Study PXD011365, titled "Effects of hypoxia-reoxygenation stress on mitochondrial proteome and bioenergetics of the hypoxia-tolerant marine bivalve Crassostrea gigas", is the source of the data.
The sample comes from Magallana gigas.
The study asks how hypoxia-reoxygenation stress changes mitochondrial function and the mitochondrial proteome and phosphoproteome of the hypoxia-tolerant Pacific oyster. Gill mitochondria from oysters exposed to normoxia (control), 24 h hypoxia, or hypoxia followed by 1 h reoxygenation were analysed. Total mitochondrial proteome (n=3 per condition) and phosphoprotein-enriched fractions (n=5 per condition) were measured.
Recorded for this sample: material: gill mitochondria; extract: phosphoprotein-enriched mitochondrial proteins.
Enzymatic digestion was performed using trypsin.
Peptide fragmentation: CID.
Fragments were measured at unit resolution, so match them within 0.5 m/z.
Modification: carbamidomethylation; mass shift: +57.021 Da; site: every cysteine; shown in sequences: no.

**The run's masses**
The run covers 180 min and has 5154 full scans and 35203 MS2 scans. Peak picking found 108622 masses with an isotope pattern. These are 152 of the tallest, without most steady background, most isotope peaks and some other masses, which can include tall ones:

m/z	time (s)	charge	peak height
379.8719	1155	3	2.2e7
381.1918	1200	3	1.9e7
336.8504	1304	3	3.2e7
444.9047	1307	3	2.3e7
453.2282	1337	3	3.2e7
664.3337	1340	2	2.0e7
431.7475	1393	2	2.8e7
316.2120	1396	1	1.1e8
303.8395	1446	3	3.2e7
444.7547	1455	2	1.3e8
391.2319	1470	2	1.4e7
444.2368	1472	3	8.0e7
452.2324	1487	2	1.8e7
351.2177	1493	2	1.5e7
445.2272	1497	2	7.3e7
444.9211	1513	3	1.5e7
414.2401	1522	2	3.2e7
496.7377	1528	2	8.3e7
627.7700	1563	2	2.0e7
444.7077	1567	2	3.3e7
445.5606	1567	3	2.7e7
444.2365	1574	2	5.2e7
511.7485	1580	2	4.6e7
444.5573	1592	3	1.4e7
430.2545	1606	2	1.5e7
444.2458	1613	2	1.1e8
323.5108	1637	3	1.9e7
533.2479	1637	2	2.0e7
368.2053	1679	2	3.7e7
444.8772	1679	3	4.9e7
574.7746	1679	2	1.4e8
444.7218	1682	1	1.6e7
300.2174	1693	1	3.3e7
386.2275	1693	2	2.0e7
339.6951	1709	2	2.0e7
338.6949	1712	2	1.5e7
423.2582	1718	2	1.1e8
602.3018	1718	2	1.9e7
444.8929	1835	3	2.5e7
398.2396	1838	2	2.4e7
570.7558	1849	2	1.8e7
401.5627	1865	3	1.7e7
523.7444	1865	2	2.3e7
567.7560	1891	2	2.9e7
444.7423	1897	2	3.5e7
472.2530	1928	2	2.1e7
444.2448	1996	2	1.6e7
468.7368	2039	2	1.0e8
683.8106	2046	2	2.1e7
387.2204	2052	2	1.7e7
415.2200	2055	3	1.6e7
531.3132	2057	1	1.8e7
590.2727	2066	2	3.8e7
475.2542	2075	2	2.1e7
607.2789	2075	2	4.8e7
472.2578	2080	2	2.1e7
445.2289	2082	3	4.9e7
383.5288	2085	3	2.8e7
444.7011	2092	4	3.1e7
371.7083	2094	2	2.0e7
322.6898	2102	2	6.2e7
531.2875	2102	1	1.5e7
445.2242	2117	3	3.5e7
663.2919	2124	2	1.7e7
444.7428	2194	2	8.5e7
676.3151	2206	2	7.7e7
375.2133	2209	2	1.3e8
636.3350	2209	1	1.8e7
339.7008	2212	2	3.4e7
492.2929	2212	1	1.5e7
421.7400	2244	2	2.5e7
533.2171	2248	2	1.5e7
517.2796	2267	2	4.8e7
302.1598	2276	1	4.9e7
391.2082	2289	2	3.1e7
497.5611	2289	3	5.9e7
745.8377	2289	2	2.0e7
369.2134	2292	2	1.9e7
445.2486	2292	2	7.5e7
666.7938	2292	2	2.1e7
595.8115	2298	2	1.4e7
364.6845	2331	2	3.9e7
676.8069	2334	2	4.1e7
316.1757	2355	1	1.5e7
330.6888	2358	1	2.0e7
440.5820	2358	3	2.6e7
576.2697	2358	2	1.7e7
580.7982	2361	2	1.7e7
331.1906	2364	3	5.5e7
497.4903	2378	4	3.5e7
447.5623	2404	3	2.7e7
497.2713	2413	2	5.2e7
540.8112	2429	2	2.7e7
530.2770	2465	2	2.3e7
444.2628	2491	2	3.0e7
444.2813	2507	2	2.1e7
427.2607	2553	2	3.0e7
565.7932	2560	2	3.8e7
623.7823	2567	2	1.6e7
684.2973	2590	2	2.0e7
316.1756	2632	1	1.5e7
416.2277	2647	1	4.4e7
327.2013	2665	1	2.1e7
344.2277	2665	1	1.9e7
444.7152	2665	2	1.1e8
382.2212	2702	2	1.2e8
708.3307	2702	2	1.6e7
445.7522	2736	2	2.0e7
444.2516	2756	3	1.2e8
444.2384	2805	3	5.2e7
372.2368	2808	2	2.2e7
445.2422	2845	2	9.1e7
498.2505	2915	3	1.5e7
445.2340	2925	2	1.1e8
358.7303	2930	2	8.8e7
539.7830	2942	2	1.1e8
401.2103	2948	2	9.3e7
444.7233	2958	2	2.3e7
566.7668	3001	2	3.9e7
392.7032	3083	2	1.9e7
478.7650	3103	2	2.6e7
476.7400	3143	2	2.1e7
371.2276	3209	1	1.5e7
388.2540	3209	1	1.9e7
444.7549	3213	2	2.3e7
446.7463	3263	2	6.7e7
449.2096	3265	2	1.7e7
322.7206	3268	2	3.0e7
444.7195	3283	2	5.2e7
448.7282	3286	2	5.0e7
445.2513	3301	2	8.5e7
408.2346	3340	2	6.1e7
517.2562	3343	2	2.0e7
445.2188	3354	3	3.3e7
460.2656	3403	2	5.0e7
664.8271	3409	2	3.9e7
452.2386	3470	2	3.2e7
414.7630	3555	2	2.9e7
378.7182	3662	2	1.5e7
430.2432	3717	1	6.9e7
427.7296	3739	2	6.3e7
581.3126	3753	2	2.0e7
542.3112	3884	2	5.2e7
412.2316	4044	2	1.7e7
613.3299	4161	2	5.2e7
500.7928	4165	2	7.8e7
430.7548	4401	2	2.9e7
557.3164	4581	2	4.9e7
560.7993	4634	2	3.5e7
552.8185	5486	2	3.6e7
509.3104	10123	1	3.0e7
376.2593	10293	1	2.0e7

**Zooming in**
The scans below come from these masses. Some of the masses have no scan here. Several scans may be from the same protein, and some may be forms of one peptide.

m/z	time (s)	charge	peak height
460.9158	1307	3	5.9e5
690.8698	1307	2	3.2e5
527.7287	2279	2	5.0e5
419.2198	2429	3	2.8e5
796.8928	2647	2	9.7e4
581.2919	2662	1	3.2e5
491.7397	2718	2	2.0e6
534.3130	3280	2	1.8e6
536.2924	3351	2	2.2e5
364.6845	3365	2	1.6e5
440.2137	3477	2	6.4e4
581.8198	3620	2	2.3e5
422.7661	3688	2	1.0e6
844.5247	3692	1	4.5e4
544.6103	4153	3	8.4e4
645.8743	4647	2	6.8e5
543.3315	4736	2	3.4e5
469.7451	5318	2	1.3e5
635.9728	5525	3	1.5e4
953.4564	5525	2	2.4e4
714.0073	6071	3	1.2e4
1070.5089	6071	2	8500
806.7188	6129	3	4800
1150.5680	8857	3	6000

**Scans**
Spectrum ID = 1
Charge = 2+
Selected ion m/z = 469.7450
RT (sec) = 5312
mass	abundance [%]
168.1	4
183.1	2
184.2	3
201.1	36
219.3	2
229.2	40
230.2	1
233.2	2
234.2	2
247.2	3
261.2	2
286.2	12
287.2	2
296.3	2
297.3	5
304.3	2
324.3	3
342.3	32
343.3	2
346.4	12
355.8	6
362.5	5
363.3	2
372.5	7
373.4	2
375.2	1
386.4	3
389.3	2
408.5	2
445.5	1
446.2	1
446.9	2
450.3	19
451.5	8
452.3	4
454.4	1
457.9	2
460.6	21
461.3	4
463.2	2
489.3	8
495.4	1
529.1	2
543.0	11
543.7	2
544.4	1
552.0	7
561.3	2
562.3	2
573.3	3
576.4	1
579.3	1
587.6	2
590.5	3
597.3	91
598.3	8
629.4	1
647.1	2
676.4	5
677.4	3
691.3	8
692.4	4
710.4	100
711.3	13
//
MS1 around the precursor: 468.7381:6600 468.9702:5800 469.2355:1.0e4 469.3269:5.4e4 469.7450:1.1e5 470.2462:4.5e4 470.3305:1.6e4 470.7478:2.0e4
Top candidate: DLLFSTDK
P(correct): 99%
Could also be: -
Source protein: Fructose-bisphosphate aldolase (A0A8W8MNV7, Magallana gigas)
Peak assignments: {"363.3": "y3 +TDK", "450.3": "y4 +S", "597.3": "y5 +F", "710.4": "y6 +L", "229.2": "b2 +DL", "342.3": "b3 +L", "489.3": "b4 +F", "677.4": "b6 +ST", "324.3": "b3-H2O", "201.1": "a2", "460.6": "parent-H2O^2", "598.3": "y5 M+1", "711.3": "y6 M+1"}

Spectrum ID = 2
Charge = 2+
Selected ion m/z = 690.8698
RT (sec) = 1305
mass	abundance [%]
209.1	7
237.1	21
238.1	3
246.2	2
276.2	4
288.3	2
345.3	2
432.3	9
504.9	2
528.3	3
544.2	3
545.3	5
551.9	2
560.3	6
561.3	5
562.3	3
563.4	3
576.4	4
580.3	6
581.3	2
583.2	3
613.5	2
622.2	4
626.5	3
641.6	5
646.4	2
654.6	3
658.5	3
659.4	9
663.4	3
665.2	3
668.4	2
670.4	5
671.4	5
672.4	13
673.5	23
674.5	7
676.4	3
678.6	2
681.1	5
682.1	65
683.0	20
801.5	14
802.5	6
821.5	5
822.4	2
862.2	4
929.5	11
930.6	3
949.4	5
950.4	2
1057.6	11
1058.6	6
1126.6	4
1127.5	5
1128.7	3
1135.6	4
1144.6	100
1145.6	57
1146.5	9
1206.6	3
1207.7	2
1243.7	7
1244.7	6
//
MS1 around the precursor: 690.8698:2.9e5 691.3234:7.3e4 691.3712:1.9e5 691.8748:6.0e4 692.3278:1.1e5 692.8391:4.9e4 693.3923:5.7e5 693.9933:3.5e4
Top candidate: HVSQQLQQSVAR
P(correct): 99%
Could also be: -
Source protein: Adipophilin (CGI_10003372, K1PJC1, Magallana gigas)
Peak assignments: {"246.2": "y2 +AR", "345.3": "y3 +V", "432.3": "y4 +S", "560.3": "y5 +Q", "801.5": "y7 +LQ", "929.5": "y8 +Q", "1057.6": "y9 +Q", "1144.6": "y10 +S", "1243.7": "y11 +V", "237.1": "b2 +HV", "580.3": "b5 +SQQ", "821.5": "b7 +LQ", "949.4": "b8 +Q", "1135.6": "b10 +SV", "1206.6": "b11 +A", "670.4": "y6-H2O", "671.4": "y6-NH3", "1126.6": "y10-H2O", "1127.5": "y10-NH3", "676.4": "b6-NH3", "209.1": "a2", "682.1": "parent-H2O^2", "581.3": "b5 M+1", "802.5": "y7 M+1", "822.4": "b7 M+1", "930.6": "y8 M+1", "950.4": "b8 M+1", "1058.6": "y9 M+1", "1128.7": "y10-NH3 M+1", "1145.6": "y10 M+1", "1207.7": "b11 M+1", "1244.7": "y11 M+1"}

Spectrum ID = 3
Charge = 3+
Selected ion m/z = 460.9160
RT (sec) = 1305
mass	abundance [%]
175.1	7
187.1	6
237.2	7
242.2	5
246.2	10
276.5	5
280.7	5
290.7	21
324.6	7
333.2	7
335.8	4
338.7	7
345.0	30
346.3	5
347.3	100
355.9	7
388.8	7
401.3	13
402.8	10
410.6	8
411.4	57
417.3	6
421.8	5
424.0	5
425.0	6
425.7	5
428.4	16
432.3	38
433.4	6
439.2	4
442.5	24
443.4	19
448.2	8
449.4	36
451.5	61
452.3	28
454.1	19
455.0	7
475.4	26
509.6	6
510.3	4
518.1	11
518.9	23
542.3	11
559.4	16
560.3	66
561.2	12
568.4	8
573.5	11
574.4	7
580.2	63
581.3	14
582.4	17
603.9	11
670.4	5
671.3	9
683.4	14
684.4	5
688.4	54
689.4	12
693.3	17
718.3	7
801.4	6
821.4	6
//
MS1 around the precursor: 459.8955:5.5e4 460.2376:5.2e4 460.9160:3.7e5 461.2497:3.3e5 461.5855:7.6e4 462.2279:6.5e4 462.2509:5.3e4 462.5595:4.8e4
Same neutral mass as scan 2, in a different charge state and at about the same time. Recurring here: scan 2's b2, b5, b7, y2, y4, y5 and y7.
Top candidate: HVSQQLQQSVAR
P(correct): 99%
Could also be: -
Source protein: Adipophilin (CGI_10003372, K1PJC1, Magallana gigas)
Peak assignments: {"175.1": "y1 +R", "246.2": "y2 +A", "432.3": "y4 +SV", "560.3": "y5 +Q", "280.7": "y5^2", "688.4": "y6 +Q", "801.4": "y7 +L", "401.3": "y7^2", "237.2": "b2 +HV", "580.2": "b5 +SQQ", "290.7": "b5^2", "693.3": "b6 +L", "347.3": "b6^2", "821.4": "b7 +Q", "411.4": "b7^2", "475.4": "b8^2 +Q", "518.9": "b9^2 +S", "568.4": "b10^2 +V", "603.9": "b11^2 +A", "542.3": "y5-H2O", "670.4": "y6-H2O", "671.3": "y6-NH3", "559.4": "b10-H2O^2", "345.0": "y6^2 or y3", "433.4": "y4 M+1", "561.2": "y5 M+1", "581.3": "b5 M+1", "689.4": "y6 M+1"}

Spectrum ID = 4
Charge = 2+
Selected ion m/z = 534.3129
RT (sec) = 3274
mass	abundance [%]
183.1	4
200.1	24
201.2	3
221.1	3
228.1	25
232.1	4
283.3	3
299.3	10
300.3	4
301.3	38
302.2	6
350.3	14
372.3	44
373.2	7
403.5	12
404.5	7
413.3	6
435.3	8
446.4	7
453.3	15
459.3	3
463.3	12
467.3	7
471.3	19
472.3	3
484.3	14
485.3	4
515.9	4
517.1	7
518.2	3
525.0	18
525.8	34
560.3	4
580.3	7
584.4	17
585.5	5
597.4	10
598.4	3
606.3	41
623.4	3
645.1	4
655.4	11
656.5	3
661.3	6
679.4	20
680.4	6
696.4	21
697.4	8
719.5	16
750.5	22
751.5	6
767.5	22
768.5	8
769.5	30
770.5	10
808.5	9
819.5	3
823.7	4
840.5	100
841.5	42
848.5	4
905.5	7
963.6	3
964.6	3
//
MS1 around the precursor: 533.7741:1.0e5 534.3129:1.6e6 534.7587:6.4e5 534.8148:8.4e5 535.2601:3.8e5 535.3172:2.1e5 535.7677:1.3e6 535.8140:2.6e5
Top candidate: NIANAIVAPGK
P(correct): 99%
Could also be: -
Source protein: Fructose-bisphosphate aldolase (A0A8W8MNV7, Magallana gigas)
Peak assignments: {"301.3": "y3 +PGK", "372.3": "y4 +A", "471.3": "y5 +V", "584.4": "y6 +I", "655.4": "y7 +A", "769.5": "y8 +N", "840.5": "y9 +A", "228.1": "b2 +NI", "299.3": "b3 +A", "413.3": "b4 +N", "484.3": "b5 +A", "597.4": "b6 +I", "696.4": "b7 +V", "767.5": "b8 +A", "453.3": "y5-H2O", "467.3": "b5-NH3", "580.3": "b6-NH3", "679.4": "b7-NH3", "750.5": "b8-NH3", "200.1": "a2", "373.2": "y4 M+1", "472.3": "y5 M+1", "485.3": "b5 M+1", "585.5": "y6 M+1", "598.4": "b6 M+1", "656.5": "y7 M+1", "680.4": "b7-NH3 M+1", "697.4": "b7 M+1", "768.5": "b8 M+1", "770.5": "y8 M+1", "841.5": "y9 M+1"}

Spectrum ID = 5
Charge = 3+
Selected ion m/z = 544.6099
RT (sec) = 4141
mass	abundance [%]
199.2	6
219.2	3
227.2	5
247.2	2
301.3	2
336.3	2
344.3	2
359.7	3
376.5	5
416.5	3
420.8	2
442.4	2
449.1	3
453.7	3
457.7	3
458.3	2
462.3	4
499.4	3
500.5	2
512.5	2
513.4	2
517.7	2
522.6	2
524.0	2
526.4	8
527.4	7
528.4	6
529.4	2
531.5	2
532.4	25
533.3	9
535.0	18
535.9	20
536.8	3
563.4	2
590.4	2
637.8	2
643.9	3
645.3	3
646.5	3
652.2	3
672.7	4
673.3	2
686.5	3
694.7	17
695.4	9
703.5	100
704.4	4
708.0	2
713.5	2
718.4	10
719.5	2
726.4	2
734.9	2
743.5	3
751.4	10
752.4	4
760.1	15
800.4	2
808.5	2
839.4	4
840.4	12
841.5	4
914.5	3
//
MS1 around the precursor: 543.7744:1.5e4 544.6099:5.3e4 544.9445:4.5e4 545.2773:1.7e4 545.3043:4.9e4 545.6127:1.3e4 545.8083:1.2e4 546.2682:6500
Top candidate: IINKEDSNWWQAK
P(correct): 99%
Could also be: -
Source protein: Peripheral plasma membrane protein CASK (A0A8W8IPP4, Magallana gigas)
Peak assignments: {"532.4": "y4", "718.4": "y5 +W", "646.5": "y10^2", "703.5": "y11^2 +N", "760.1": "y12^2 +I", "227.2": "b2 +II", "713.5": "b6", "800.4": "b7 +S", "914.5": "b8 +N", "695.4": "b6-H2O", "199.2": "a2", "694.7": "y11-H2O^2 or y11-NH3^2", "533.3": "y4 M+1", "719.5": "y5 M+1"}

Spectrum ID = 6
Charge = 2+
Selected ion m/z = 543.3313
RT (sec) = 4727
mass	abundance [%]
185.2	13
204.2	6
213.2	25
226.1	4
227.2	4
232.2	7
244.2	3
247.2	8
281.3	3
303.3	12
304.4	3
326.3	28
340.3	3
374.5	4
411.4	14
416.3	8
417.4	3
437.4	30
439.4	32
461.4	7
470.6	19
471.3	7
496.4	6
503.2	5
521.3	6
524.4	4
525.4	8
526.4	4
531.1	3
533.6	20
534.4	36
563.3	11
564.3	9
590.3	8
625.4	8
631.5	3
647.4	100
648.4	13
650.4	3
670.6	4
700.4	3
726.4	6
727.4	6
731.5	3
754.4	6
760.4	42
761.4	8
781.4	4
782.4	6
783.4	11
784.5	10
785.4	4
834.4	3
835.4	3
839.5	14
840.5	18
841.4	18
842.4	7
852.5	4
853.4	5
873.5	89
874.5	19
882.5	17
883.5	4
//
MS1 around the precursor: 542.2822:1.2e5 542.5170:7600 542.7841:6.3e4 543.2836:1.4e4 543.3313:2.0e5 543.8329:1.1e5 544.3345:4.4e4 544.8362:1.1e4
Top candidate: LVLLGESAVGK
P(correct): 99%
Could also be: -
Source protein: small monomeric GTPase (CGI_10016941, K1R1Q8, Magallana gigas)
Peak assignments: {"204.2": "y2 +GK", "303.3": "y3 +V", "461.4": "y5 +SA", "590.3": "y6 +E", "647.4": "y7 +G", "760.4": "y8 +L", "873.5": "y9 +L", "437.4": "y9^2", "213.2": "b2 +LV", "326.3": "b3 +L", "439.4": "b4 +L", "496.4": "b5 +G", "625.4": "b6 +E", "783.4": "b8 +SA", "882.5": "b9 +V", "185.2": "a2", "411.4": "a4", "534.4": "parent-H2O^2", "648.4": "y7 M+1", "761.4": "y8 M+1", "874.5": "y9 M+1", "883.5": "b9 M+1"}

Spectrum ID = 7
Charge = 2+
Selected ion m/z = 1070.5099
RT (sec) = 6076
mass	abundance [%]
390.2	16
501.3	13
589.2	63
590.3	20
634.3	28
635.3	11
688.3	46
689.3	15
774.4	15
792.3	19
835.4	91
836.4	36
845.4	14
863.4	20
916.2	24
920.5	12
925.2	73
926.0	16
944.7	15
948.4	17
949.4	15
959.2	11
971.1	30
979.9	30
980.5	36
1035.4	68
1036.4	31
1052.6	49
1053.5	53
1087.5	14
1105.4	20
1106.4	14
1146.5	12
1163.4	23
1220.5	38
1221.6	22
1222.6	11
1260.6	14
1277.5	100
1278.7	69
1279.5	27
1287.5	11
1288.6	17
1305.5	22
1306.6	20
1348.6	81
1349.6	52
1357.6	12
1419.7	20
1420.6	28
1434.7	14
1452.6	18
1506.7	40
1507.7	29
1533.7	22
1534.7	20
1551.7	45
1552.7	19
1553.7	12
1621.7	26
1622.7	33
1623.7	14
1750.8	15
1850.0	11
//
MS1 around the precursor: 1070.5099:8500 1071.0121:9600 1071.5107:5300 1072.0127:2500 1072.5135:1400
Top candidate: YQGGLDSAAGGQSLFVAQHAY
P(correct): 99%
Could also be: -
Source protein: Fructose-bisphosphate aldolase (A0A8W8MNV7, Magallana gigas)
Peak assignments: {"390.2": "y3 +HAY", "589.2": "y5 +AQ", "688.3": "y6 +V", "835.4": "y7 +F", "948.4": "y8 +L", "1035.4": "y9 +S", "1220.5": "y11 +GQ", "1277.5": "y12 +G", "1348.6": "y13 +A", "1419.7": "y14 +A", "1506.7": "y15 +S", "1621.7": "y16 +D", "925.2": "y19^2 +GGL", "634.3": "b6", "792.3": "b8 +SA", "863.4": "b9 +A", "920.5": "b10 +G", "1105.4": "b12 +GQ", "1305.5": "b14 +SL", "1452.6": "b15 +F", "1551.7": "b16 +V", "1622.7": "b17 +A", "1750.8": "b18 +Q", "1146.5": "y10-NH3", "1260.6": "y12-NH3", "845.4": "b9-H2O", "1087.5": "b12-H2O", "1287.5": "b14-H2O", "1288.6": "b14-NH3", "1434.7": "b15-H2O", "1533.7": "b16-H2O", "979.9": "b20^2 or y20-H2O^2", "590.3": "y5 M+1", "635.3": "b6 M+1", "689.3": "y6 M+1", "836.4": "y7 M+1", "1036.4": "y9 M+1", "1106.4": "b12 M+1", "1221.6": "y11 M+1", "1278.7": "y12 M+1", "1306.6": "b14 M+1", "1349.6": "y13 M+1", "1507.7": "y15 M+1", "1552.7": "b16 M+1", "1623.7": "b17 M+1"}

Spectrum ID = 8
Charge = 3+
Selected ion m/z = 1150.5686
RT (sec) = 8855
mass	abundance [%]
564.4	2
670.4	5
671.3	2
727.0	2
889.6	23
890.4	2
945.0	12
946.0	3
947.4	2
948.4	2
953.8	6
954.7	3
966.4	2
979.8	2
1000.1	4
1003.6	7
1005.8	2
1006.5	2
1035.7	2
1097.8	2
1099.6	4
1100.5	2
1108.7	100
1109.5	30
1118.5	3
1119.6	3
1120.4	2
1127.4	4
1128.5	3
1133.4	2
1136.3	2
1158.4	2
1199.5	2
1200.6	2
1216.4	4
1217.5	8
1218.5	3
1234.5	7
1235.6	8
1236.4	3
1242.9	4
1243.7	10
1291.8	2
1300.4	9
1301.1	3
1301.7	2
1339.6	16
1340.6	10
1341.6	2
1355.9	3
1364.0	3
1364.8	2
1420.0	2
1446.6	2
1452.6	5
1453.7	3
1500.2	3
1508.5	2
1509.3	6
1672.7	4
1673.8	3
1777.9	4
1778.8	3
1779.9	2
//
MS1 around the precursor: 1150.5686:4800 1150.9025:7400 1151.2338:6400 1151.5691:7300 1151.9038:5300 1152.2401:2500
Top candidate: YASICQQNGLVPIVEPEVLPDGEHDLETAQK
P(correct): 90%
Could also be: -
Source protein: Fructose-bisphosphate aldolase (A0A8W8MNV7, Magallana gigas)
Peak assignments: {"1127.4": "y10", "1339.6": "y12 +PD", "670.4": "y12^2", "1452.6": "y13 +L", "727.0": "y13^2", "1777.9": "y16 +PEV", "889.6": "y16^2", "953.8": "y17^2 +E", "1003.6": "y18^2 +V", "1108.7": "y20^2 +PI", "1300.4": "y24^2", "1508.5": "y27^2 +CQQ", "1234.5": "b11", "1672.7": "b15", "945.0": "y17-H2O^2", "947.4": "b8-H2O", "1118.5": "b10-NH3", "1216.4": "b11-H2O", "1217.5": "b11-NH3", "1128.5": "y10 M+1", "1218.5": "b11-NH3 M+1", "1340.6": "y12 M+1", "1453.7": "y13 M+1", "1673.8": "b15 M+1", "1778.8": "y16 M+1"}

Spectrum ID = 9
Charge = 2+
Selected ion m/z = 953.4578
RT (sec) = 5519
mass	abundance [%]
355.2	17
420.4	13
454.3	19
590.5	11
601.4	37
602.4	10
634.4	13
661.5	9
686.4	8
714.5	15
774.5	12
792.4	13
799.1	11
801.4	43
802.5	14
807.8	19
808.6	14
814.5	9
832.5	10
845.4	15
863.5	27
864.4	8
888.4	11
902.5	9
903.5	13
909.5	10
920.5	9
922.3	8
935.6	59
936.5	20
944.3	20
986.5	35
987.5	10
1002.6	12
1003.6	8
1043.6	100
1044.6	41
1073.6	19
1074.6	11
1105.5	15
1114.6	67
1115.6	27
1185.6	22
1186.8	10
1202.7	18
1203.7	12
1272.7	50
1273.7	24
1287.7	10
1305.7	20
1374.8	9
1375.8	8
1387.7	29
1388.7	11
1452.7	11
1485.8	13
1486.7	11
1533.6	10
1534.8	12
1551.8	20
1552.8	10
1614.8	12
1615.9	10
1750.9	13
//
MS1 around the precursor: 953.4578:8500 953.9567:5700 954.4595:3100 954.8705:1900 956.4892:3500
Relative to scan 7, this peptide measures about 234.10 Da lighter. Shared peaks include that scan's b8, b9, b10, b12, b14, b15, b16 and b18. Moved by the same mass: that scan's y5 to 355.2 (y3 here), y6 to 454.3 (y4 here), y7 to 601.4 (y5 here), y8 to 714.5 (y6 here), y9 to 801.4 (y7 here).
Top candidate: YQGGLDSAAGGQSLFVAQH
P(correct): 99%
Could also be: -
Source protein: Fructose-bisphosphate aldolase (A0A8W8MNV7, Magallana gigas)
Peak assignments: {"355.2": "y3 +AQH", "454.3": "y4 +V", "601.4": "y5 +F", "714.5": "y6 +L", "801.4": "y7 +S", "986.5": "y9 +GQ", "1043.6": "y10 +G", "1114.6": "y11 +A", "1185.6": "y12 +A", "1272.7": "y13 +S", "1387.7": "y14 +D", "1614.8": "y17 +GGL", "634.4": "b6", "792.4": "b8 +SA", "863.5": "b9 +A", "920.5": "b10 +G", "1105.5": "b12 +GQ", "1305.7": "b14 +SL", "1452.7": "b15 +F", "1551.8": "b16 +V", "1750.9": "b18 +AQ", "845.4": "b9-H2O", "902.5": "b10-H2O", "903.5": "b10-NH3", "1287.7": "b14-H2O", "1534.8": "b16-NH3", "602.4": "y5 M+1", "802.5": "y7 M+1", "864.4": "b9 M+1", "987.5": "y9 M+1", "1044.6": "y10 M+1", "1115.6": "y11 M+1", "1186.8": "y12 M+1", "1273.7": "y13 M+1", "1388.7": "y14 M+1", "1552.8": "b16 M+1", "1615.9": "y17 M+1"}

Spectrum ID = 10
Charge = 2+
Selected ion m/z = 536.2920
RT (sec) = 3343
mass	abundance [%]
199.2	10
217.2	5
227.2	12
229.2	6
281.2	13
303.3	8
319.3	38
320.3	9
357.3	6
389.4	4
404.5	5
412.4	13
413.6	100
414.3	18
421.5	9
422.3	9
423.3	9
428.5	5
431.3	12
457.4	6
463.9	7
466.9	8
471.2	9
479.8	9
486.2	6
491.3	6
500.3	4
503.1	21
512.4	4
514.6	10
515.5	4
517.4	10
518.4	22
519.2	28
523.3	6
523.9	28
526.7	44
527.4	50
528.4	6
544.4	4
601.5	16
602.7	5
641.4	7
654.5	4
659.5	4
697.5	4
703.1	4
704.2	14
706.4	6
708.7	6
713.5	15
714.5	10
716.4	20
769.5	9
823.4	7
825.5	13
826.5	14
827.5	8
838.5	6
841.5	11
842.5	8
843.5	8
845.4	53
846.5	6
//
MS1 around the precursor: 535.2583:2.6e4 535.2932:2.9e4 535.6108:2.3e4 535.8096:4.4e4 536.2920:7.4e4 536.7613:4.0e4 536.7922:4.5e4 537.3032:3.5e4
Top candidate: LLEDGLQQR
P(correct): 99%
Could also be: -
Source protein: 3-oxo-5-alpha-steroid 4-dehydrogenase 3 (CGI_10014150, K1PP09, Magallana gigas)
Peak assignments: {"303.3": "y2 +QR", "431.3": "y3 +Q", "544.4": "y4 +L", "601.5": "y5 +G", "716.4": "y6 +D", "845.4": "y7 +E", "479.8": "y8^2 +L", "227.2": "b2 +LL", "471.2": "b4 +ED", "641.4": "b6 +GL", "769.5": "b7 +Q", "199.2": "a2", "500.3": "a5", "414.3": "y3-NH3 or y7-H2O^2", "527.4": "parent-H2O^2", "602.7": "y5 M+1", "846.5": "y7 M+1"}

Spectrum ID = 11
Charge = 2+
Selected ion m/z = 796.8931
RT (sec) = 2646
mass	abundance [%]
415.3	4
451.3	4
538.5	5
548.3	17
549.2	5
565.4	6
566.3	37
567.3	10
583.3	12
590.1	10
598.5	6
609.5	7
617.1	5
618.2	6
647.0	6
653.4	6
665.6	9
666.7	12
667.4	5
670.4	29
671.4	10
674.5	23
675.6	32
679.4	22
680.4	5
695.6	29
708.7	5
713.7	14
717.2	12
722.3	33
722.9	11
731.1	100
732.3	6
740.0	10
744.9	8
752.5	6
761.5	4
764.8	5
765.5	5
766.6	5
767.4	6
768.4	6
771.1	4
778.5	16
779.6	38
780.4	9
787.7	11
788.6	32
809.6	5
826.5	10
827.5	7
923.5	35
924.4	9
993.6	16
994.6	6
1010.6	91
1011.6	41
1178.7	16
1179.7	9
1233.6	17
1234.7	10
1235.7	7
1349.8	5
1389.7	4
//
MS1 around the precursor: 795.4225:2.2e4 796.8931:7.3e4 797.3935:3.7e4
Top candidate: NEGGGPAPSRPGGVNLN
P(correct): 99%
Could also be: -
Source protein: small monomeric GTPase (CGI_10016941, K1R1Q8, Magallana gigas)
Peak assignments: {"670.4": "y7", "826.5": "y8 +R", "1010.6": "y10 +PS", "1178.7": "y12 +PA", "590.1": "y12^2", "647.0": "y14^2 +GG", "1349.8": "y15 +G", "675.6": "y15^2", "740.0": "y16^2 +E", "415.3": "b5", "583.3": "b7 +PA", "767.4": "b9 +PS", "923.5": "b10 +R", "1233.6": "b14", "674.5": "b15^2 +N", "653.4": "y7-NH3", "993.6": "y10-NH3", "565.4": "b7-H2O", "566.3": "b7-NH3", "731.1": "b16^2 or y16-H2O^2", "567.3": "b7-NH3 M+1", "671.4": "y7 M+1", "827.5": "y8 M+1", "924.4": "b10 M+1", "994.6": "y10-NH3 M+1", "1011.6": "y10 M+1", "1179.7": "y12 M+1", "1234.7": "b14 M+1"}

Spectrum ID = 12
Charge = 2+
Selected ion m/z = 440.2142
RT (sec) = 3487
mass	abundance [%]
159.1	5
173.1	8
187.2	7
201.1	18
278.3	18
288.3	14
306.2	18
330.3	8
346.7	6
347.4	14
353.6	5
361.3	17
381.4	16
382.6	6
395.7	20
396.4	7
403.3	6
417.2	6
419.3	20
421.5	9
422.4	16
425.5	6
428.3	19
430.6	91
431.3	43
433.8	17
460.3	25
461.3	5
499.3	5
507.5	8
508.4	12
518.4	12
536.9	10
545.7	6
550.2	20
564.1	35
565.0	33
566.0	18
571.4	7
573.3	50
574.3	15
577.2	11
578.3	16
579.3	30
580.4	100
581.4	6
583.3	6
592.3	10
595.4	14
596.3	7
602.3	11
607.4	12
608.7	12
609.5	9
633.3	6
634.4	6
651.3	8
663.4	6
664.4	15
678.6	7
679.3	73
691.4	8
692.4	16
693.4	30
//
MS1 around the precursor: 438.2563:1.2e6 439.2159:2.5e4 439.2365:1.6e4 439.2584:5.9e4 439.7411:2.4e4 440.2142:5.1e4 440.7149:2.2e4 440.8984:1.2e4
Top candidate: no peptide assigned

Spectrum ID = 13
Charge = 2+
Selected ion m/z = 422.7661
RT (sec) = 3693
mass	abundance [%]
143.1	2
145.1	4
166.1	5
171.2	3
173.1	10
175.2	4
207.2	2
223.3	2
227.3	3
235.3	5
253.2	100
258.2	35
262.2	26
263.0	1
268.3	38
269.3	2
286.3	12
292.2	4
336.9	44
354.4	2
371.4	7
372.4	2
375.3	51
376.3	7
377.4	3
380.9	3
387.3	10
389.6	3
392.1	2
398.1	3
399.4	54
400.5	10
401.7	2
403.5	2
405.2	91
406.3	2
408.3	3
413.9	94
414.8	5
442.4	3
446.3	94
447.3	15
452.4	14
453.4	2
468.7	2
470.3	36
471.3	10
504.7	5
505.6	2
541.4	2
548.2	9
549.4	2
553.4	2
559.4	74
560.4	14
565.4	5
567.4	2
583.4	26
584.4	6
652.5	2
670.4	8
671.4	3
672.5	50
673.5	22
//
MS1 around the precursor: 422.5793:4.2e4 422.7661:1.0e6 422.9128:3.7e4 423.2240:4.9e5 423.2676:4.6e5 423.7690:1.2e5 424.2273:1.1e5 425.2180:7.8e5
Top candidate: ATILALSR
P(correct): 99%
Could also be: -
Source protein: Fructose-bisphosphate aldolase (A0A8W8MNV7, Magallana gigas)
Peak assignments: {"175.2": "y1 +R", "262.2": "y2 +S", "375.3": "y3 +L", "446.3": "y4 +A", "559.4": "y5 +L", "672.5": "y6 +I", "336.9": "y6^2", "387.3": "y7^2 +T", "173.1": "b2 +AT", "286.3": "b3 +I", "399.4": "b4 +L", "470.3": "b5 +A", "583.4": "b6 +L", "670.4": "b7 +S", "268.3": "b3-H2O", "452.4": "b5-H2O", "565.4": "b6-H2O", "145.1": "a2", "258.2": "a3", "442.4": "a5", "413.9": "parent-H2O^2", "376.3": "y3 M+1", "400.5": "b4 M+1", "447.3": "y4 M+1", "453.4": "b5-H2O M+1", "471.3": "b5 M+1", "560.4": "y5 M+1", "584.4": "b6 M+1", "671.4": "b7 M+1", "673.5": "y6 M+1"}

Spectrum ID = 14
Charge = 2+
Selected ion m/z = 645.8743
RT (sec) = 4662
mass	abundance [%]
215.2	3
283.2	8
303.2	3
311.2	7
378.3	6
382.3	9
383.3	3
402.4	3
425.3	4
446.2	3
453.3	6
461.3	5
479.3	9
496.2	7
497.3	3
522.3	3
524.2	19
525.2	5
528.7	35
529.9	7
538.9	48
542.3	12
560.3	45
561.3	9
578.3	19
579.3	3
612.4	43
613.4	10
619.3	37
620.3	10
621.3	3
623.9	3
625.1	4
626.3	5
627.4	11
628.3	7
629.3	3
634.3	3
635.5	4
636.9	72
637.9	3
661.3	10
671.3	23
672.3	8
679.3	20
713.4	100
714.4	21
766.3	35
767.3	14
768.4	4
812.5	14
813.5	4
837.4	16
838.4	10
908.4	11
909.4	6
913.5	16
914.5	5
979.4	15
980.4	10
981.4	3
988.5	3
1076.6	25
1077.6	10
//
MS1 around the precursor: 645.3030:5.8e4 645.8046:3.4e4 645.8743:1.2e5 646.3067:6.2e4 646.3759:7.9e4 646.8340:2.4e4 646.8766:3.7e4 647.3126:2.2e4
Top candidate: TIYTVTPLVQR
P(correct): 99%
Could also be: -
Source protein: Uncharacterized protein (A0A8W8MMU6, Magallana gigas)
Peak assignments: {"303.2": "y2 +QR", "402.4": "y3 +V", "612.4": "y5 +PL", "713.4": "y6 +T", "812.5": "y7 +V", "913.5": "y8 +T", "1076.6": "y9 +Y", "538.9": "y9^2", "215.2": "b2 +TI", "378.3": "b3 +Y", "479.3": "b4 +T", "578.3": "b5 +V", "679.3": "b6 +T", "988.5": "b9 +PLV", "461.3": "b4-H2O", "560.3": "b5-H2O", "661.3": "b6-H2O", "636.9": "parent-H2O^2", "561.3": "b5-H2O M+1", "579.3": "b5 M+1", "613.4": "y5 M+1", "714.4": "y6 M+1", "813.5": "y7 M+1", "914.5": "y8 M+1", "1077.6": "y9 M+1"}

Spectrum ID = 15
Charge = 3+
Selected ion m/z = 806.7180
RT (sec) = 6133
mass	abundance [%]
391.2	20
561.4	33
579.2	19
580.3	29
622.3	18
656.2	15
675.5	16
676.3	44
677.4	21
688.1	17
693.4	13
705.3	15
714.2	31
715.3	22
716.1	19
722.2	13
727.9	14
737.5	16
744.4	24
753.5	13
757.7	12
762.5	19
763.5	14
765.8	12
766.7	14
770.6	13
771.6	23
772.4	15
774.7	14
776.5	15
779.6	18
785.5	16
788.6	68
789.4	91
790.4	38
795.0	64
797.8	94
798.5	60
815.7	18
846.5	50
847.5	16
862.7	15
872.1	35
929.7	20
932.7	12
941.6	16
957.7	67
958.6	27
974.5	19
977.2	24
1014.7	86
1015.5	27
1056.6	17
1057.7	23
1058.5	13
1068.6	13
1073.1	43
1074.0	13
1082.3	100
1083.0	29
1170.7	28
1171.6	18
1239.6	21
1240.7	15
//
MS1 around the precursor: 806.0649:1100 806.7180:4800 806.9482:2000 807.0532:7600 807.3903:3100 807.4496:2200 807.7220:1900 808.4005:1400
Top candidate: unidentified

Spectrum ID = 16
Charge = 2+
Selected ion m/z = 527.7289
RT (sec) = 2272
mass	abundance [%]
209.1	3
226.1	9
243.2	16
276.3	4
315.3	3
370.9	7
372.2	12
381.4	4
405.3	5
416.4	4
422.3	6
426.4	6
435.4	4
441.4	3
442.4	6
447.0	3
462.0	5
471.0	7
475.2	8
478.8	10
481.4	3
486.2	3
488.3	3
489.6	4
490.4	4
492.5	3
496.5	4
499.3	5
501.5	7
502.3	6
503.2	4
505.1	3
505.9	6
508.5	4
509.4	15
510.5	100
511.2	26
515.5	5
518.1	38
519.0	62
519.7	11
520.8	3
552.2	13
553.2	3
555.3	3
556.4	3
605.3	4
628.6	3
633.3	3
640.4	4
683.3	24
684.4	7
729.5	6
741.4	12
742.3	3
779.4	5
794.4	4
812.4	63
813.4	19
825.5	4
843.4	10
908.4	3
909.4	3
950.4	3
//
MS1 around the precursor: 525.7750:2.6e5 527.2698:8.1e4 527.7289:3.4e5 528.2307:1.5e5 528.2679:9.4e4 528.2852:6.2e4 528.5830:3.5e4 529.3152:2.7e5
Top candidate: NQEMFEEK
P(correct): 99%
Could also be: -
Source protein: Uncharacterized protein (CGI_10005850, K1PNX4, Magallana gigas)
Peak assignments: {"276.3": "y2 +EK", "405.3": "y3 +E", "552.2": "y4 +F", "683.3": "y5 +M", "812.4": "y6 +E", "243.2": "b2 +NQ", "372.2": "b3 +E", "779.4": "b6 +MFE", "908.4": "b7 +E", "794.4": "y6-H2O", "226.1": "b2-NH3", "486.2": "b4-NH3", "633.3": "b5-NH3", "475.2": "a4", "519.0": "parent-H2O^2", "553.2": "y4 M+1", "684.4": "y5 M+1", "813.4": "y6 M+1"}

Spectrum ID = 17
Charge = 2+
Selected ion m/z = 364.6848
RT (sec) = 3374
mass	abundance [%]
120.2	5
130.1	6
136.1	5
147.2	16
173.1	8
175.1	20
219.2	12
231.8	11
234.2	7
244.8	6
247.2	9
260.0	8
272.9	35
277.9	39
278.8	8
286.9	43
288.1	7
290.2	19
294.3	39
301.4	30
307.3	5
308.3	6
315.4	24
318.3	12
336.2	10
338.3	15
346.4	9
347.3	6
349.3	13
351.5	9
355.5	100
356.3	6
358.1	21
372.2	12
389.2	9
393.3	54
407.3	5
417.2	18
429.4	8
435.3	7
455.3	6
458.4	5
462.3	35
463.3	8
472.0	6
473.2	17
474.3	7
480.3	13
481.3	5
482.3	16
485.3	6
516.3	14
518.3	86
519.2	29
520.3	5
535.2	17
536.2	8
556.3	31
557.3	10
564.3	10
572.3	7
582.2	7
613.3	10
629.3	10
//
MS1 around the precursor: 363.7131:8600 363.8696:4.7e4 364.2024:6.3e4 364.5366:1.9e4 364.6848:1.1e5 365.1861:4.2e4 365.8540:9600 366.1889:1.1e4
Top candidate: none found

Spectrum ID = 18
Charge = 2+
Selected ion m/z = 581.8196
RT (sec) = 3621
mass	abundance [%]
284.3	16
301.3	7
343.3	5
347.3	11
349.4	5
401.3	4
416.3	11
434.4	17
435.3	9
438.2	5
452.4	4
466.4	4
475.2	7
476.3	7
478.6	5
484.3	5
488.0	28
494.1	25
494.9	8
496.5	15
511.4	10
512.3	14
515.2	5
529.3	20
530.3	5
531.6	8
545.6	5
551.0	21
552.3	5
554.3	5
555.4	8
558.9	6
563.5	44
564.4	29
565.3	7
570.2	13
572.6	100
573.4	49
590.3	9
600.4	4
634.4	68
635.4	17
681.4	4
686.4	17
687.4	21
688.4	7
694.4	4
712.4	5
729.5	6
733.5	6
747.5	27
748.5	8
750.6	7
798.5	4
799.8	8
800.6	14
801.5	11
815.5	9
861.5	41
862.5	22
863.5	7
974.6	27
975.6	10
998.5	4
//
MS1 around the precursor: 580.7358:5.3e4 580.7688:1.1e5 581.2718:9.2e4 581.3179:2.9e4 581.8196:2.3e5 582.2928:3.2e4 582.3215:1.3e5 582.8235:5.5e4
Top candidate: TSLNLAESSIK
P(correct): 99%
Could also be: -
Source protein: Adipophilin (CGI_10003372, K1PJC1, Magallana gigas)
Peak assignments: {"347.3": "y3 +SIK", "434.4": "y4 +S", "563.5": "y5 +E", "634.4": "y6 +A", "747.5": "y7 +L", "861.5": "y8 +N", "974.6": "y9 +L", "488.0": "y9^2", "531.6": "y10^2 +S", "416.3": "b4", "529.3": "b5 +L", "600.4": "b6 +A", "284.3": "b3-H2O", "511.4": "b5-H2O", "512.3": "b5-NH3", "712.4": "b7-NH3", "798.5": "b8-H2O", "998.5": "b10-H2O", "572.6": "parent-H2O^2", "530.3": "b5 M+1", "635.4": "y6 M+1", "748.5": "y7 M+1", "862.5": "y8 M+1", "975.6": "y9 M+1"}

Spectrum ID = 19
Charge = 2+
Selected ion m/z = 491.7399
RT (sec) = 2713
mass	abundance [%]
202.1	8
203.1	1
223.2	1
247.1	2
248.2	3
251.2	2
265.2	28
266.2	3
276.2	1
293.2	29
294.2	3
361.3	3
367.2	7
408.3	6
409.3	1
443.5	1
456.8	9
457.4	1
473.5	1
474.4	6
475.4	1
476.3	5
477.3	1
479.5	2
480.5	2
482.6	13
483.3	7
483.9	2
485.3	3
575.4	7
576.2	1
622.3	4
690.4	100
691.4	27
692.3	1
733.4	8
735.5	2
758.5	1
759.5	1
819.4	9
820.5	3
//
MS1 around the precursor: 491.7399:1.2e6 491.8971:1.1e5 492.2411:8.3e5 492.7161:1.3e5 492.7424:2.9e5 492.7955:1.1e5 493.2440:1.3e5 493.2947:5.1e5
Top candidate: YEDVDITK
P(correct): 99%
Could also be: -
Source protein: Uncharacterized protein (A0A8W8MMU6, Magallana gigas)
Peak assignments: {"248.2": "y2 +TK", "361.3": "y3 +I", "476.3": "y4 +D", "575.4": "y5 +V", "690.4": "y6 +D", "819.4": "y7 +E", "293.2": "b2 +YE", "408.3": "b3 +D", "622.3": "b5 +VD", "735.5": "b6 +I", "265.2": "a2", "482.6": "parent-H2O^2", "409.3": "b3 M+1", "477.3": "y4 M+1", "576.2": "y5 M+1", "691.4": "y6 M+1", "820.5": "y7 M+1"}

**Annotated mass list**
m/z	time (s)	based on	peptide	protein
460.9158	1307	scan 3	HVSQQLQQSVAR	Adipophilin (K1PJC1)
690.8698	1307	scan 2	HVSQQLQQSVAR	Adipophilin (K1PJC1)
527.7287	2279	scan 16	NQEMFEEK	Uncharacterized protein (K1PNX4)
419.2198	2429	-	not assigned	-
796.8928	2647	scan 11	NEGGGPAPSRPGGVNLN	small monomeric GTPase (K1R1Q8)
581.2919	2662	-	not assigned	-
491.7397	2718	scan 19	YEDVDITK	Uncharacterized protein (A0A8W8MMU6)
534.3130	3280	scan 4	NIANAIVAPGK	Fructose-bisphosphate aldolase (A0A8W8MNV7)
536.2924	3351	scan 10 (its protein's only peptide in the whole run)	LLEDGLQQR	3-oxo-5-alpha-steroid 4-dehydrogenase 3 (K1PP09) (rests on one peptide)
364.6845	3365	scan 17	not assigned	-
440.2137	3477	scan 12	not assigned	-
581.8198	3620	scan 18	TSLNLAESSIK	Adipophilin (K1PJC1)
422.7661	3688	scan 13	ATILALSR	Fructose-bisphosphate aldolase (A0A8W8MNV7)
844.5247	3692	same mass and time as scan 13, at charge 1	ATILALSR	Fructose-bisphosphate aldolase (A0A8W8MNV7)
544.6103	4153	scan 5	IINKEDSNWWQAK	Peripheral plasma membrane protein CASK (A0A8W8IPP4)
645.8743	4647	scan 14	TIYTVTPLVQR	Uncharacterized protein (A0A8W8MMU6)
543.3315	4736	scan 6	LVLLGESAVGK	small monomeric GTPase (K1R1Q8)
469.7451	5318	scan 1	DLLFSTDK	Fructose-bisphosphate aldolase (A0A8W8MNV7)
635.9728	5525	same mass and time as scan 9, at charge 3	YQGGLDSAAGGQSLFVAQH	Fructose-bisphosphate aldolase (A0A8W8MNV7)
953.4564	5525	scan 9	YQGGLDSAAGGQSLFVAQH	Fructose-bisphosphate aldolase (A0A8W8MNV7)
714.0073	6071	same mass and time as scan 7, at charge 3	YQGGLDSAAGGQSLFVAQHAY	Fructose-bisphosphate aldolase (A0A8W8MNV7)
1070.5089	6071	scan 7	YQGGLDSAAGGQSLFVAQHAY	Fructose-bisphosphate aldolase (A0A8W8MNV7)
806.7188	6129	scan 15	not assigned	-
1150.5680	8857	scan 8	YASICQQNGLVPIVEPEVLPDGEHDLETAQK	Fructose-bisphosphate aldolase (A0A8W8MNV7)

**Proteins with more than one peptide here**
- Scans 1, 4, 7, 8, 9 and 13: 6 peptides of Fructose-bisphosphate aldolase (A0A8W8MNV7, Magallana gigas). These scans cover residues 105-115, 148-155, 261-291, 339-346 and 430-450 of its 450 residues.
- Scans 2, 3 and 18: 2 peptides of Adipophilin (CGI_10003372, K1PJC1, Magallana gigas). These scans cover residues 71-81 and 339-350 of its 473 residues.
- Scans 6 and 11: 2 peptides of small monomeric GTPase (CGI_10016941, K1R1Q8, Magallana gigas). These scans cover residues 23-33 and 184-200 of its 213 residues.
- Scans 14 and 19: 2 peptides of Uncharacterized protein (A0A8W8MMU6, Magallana gigas). These scans cover residues 138-145 and 148-158 of its 185 residues.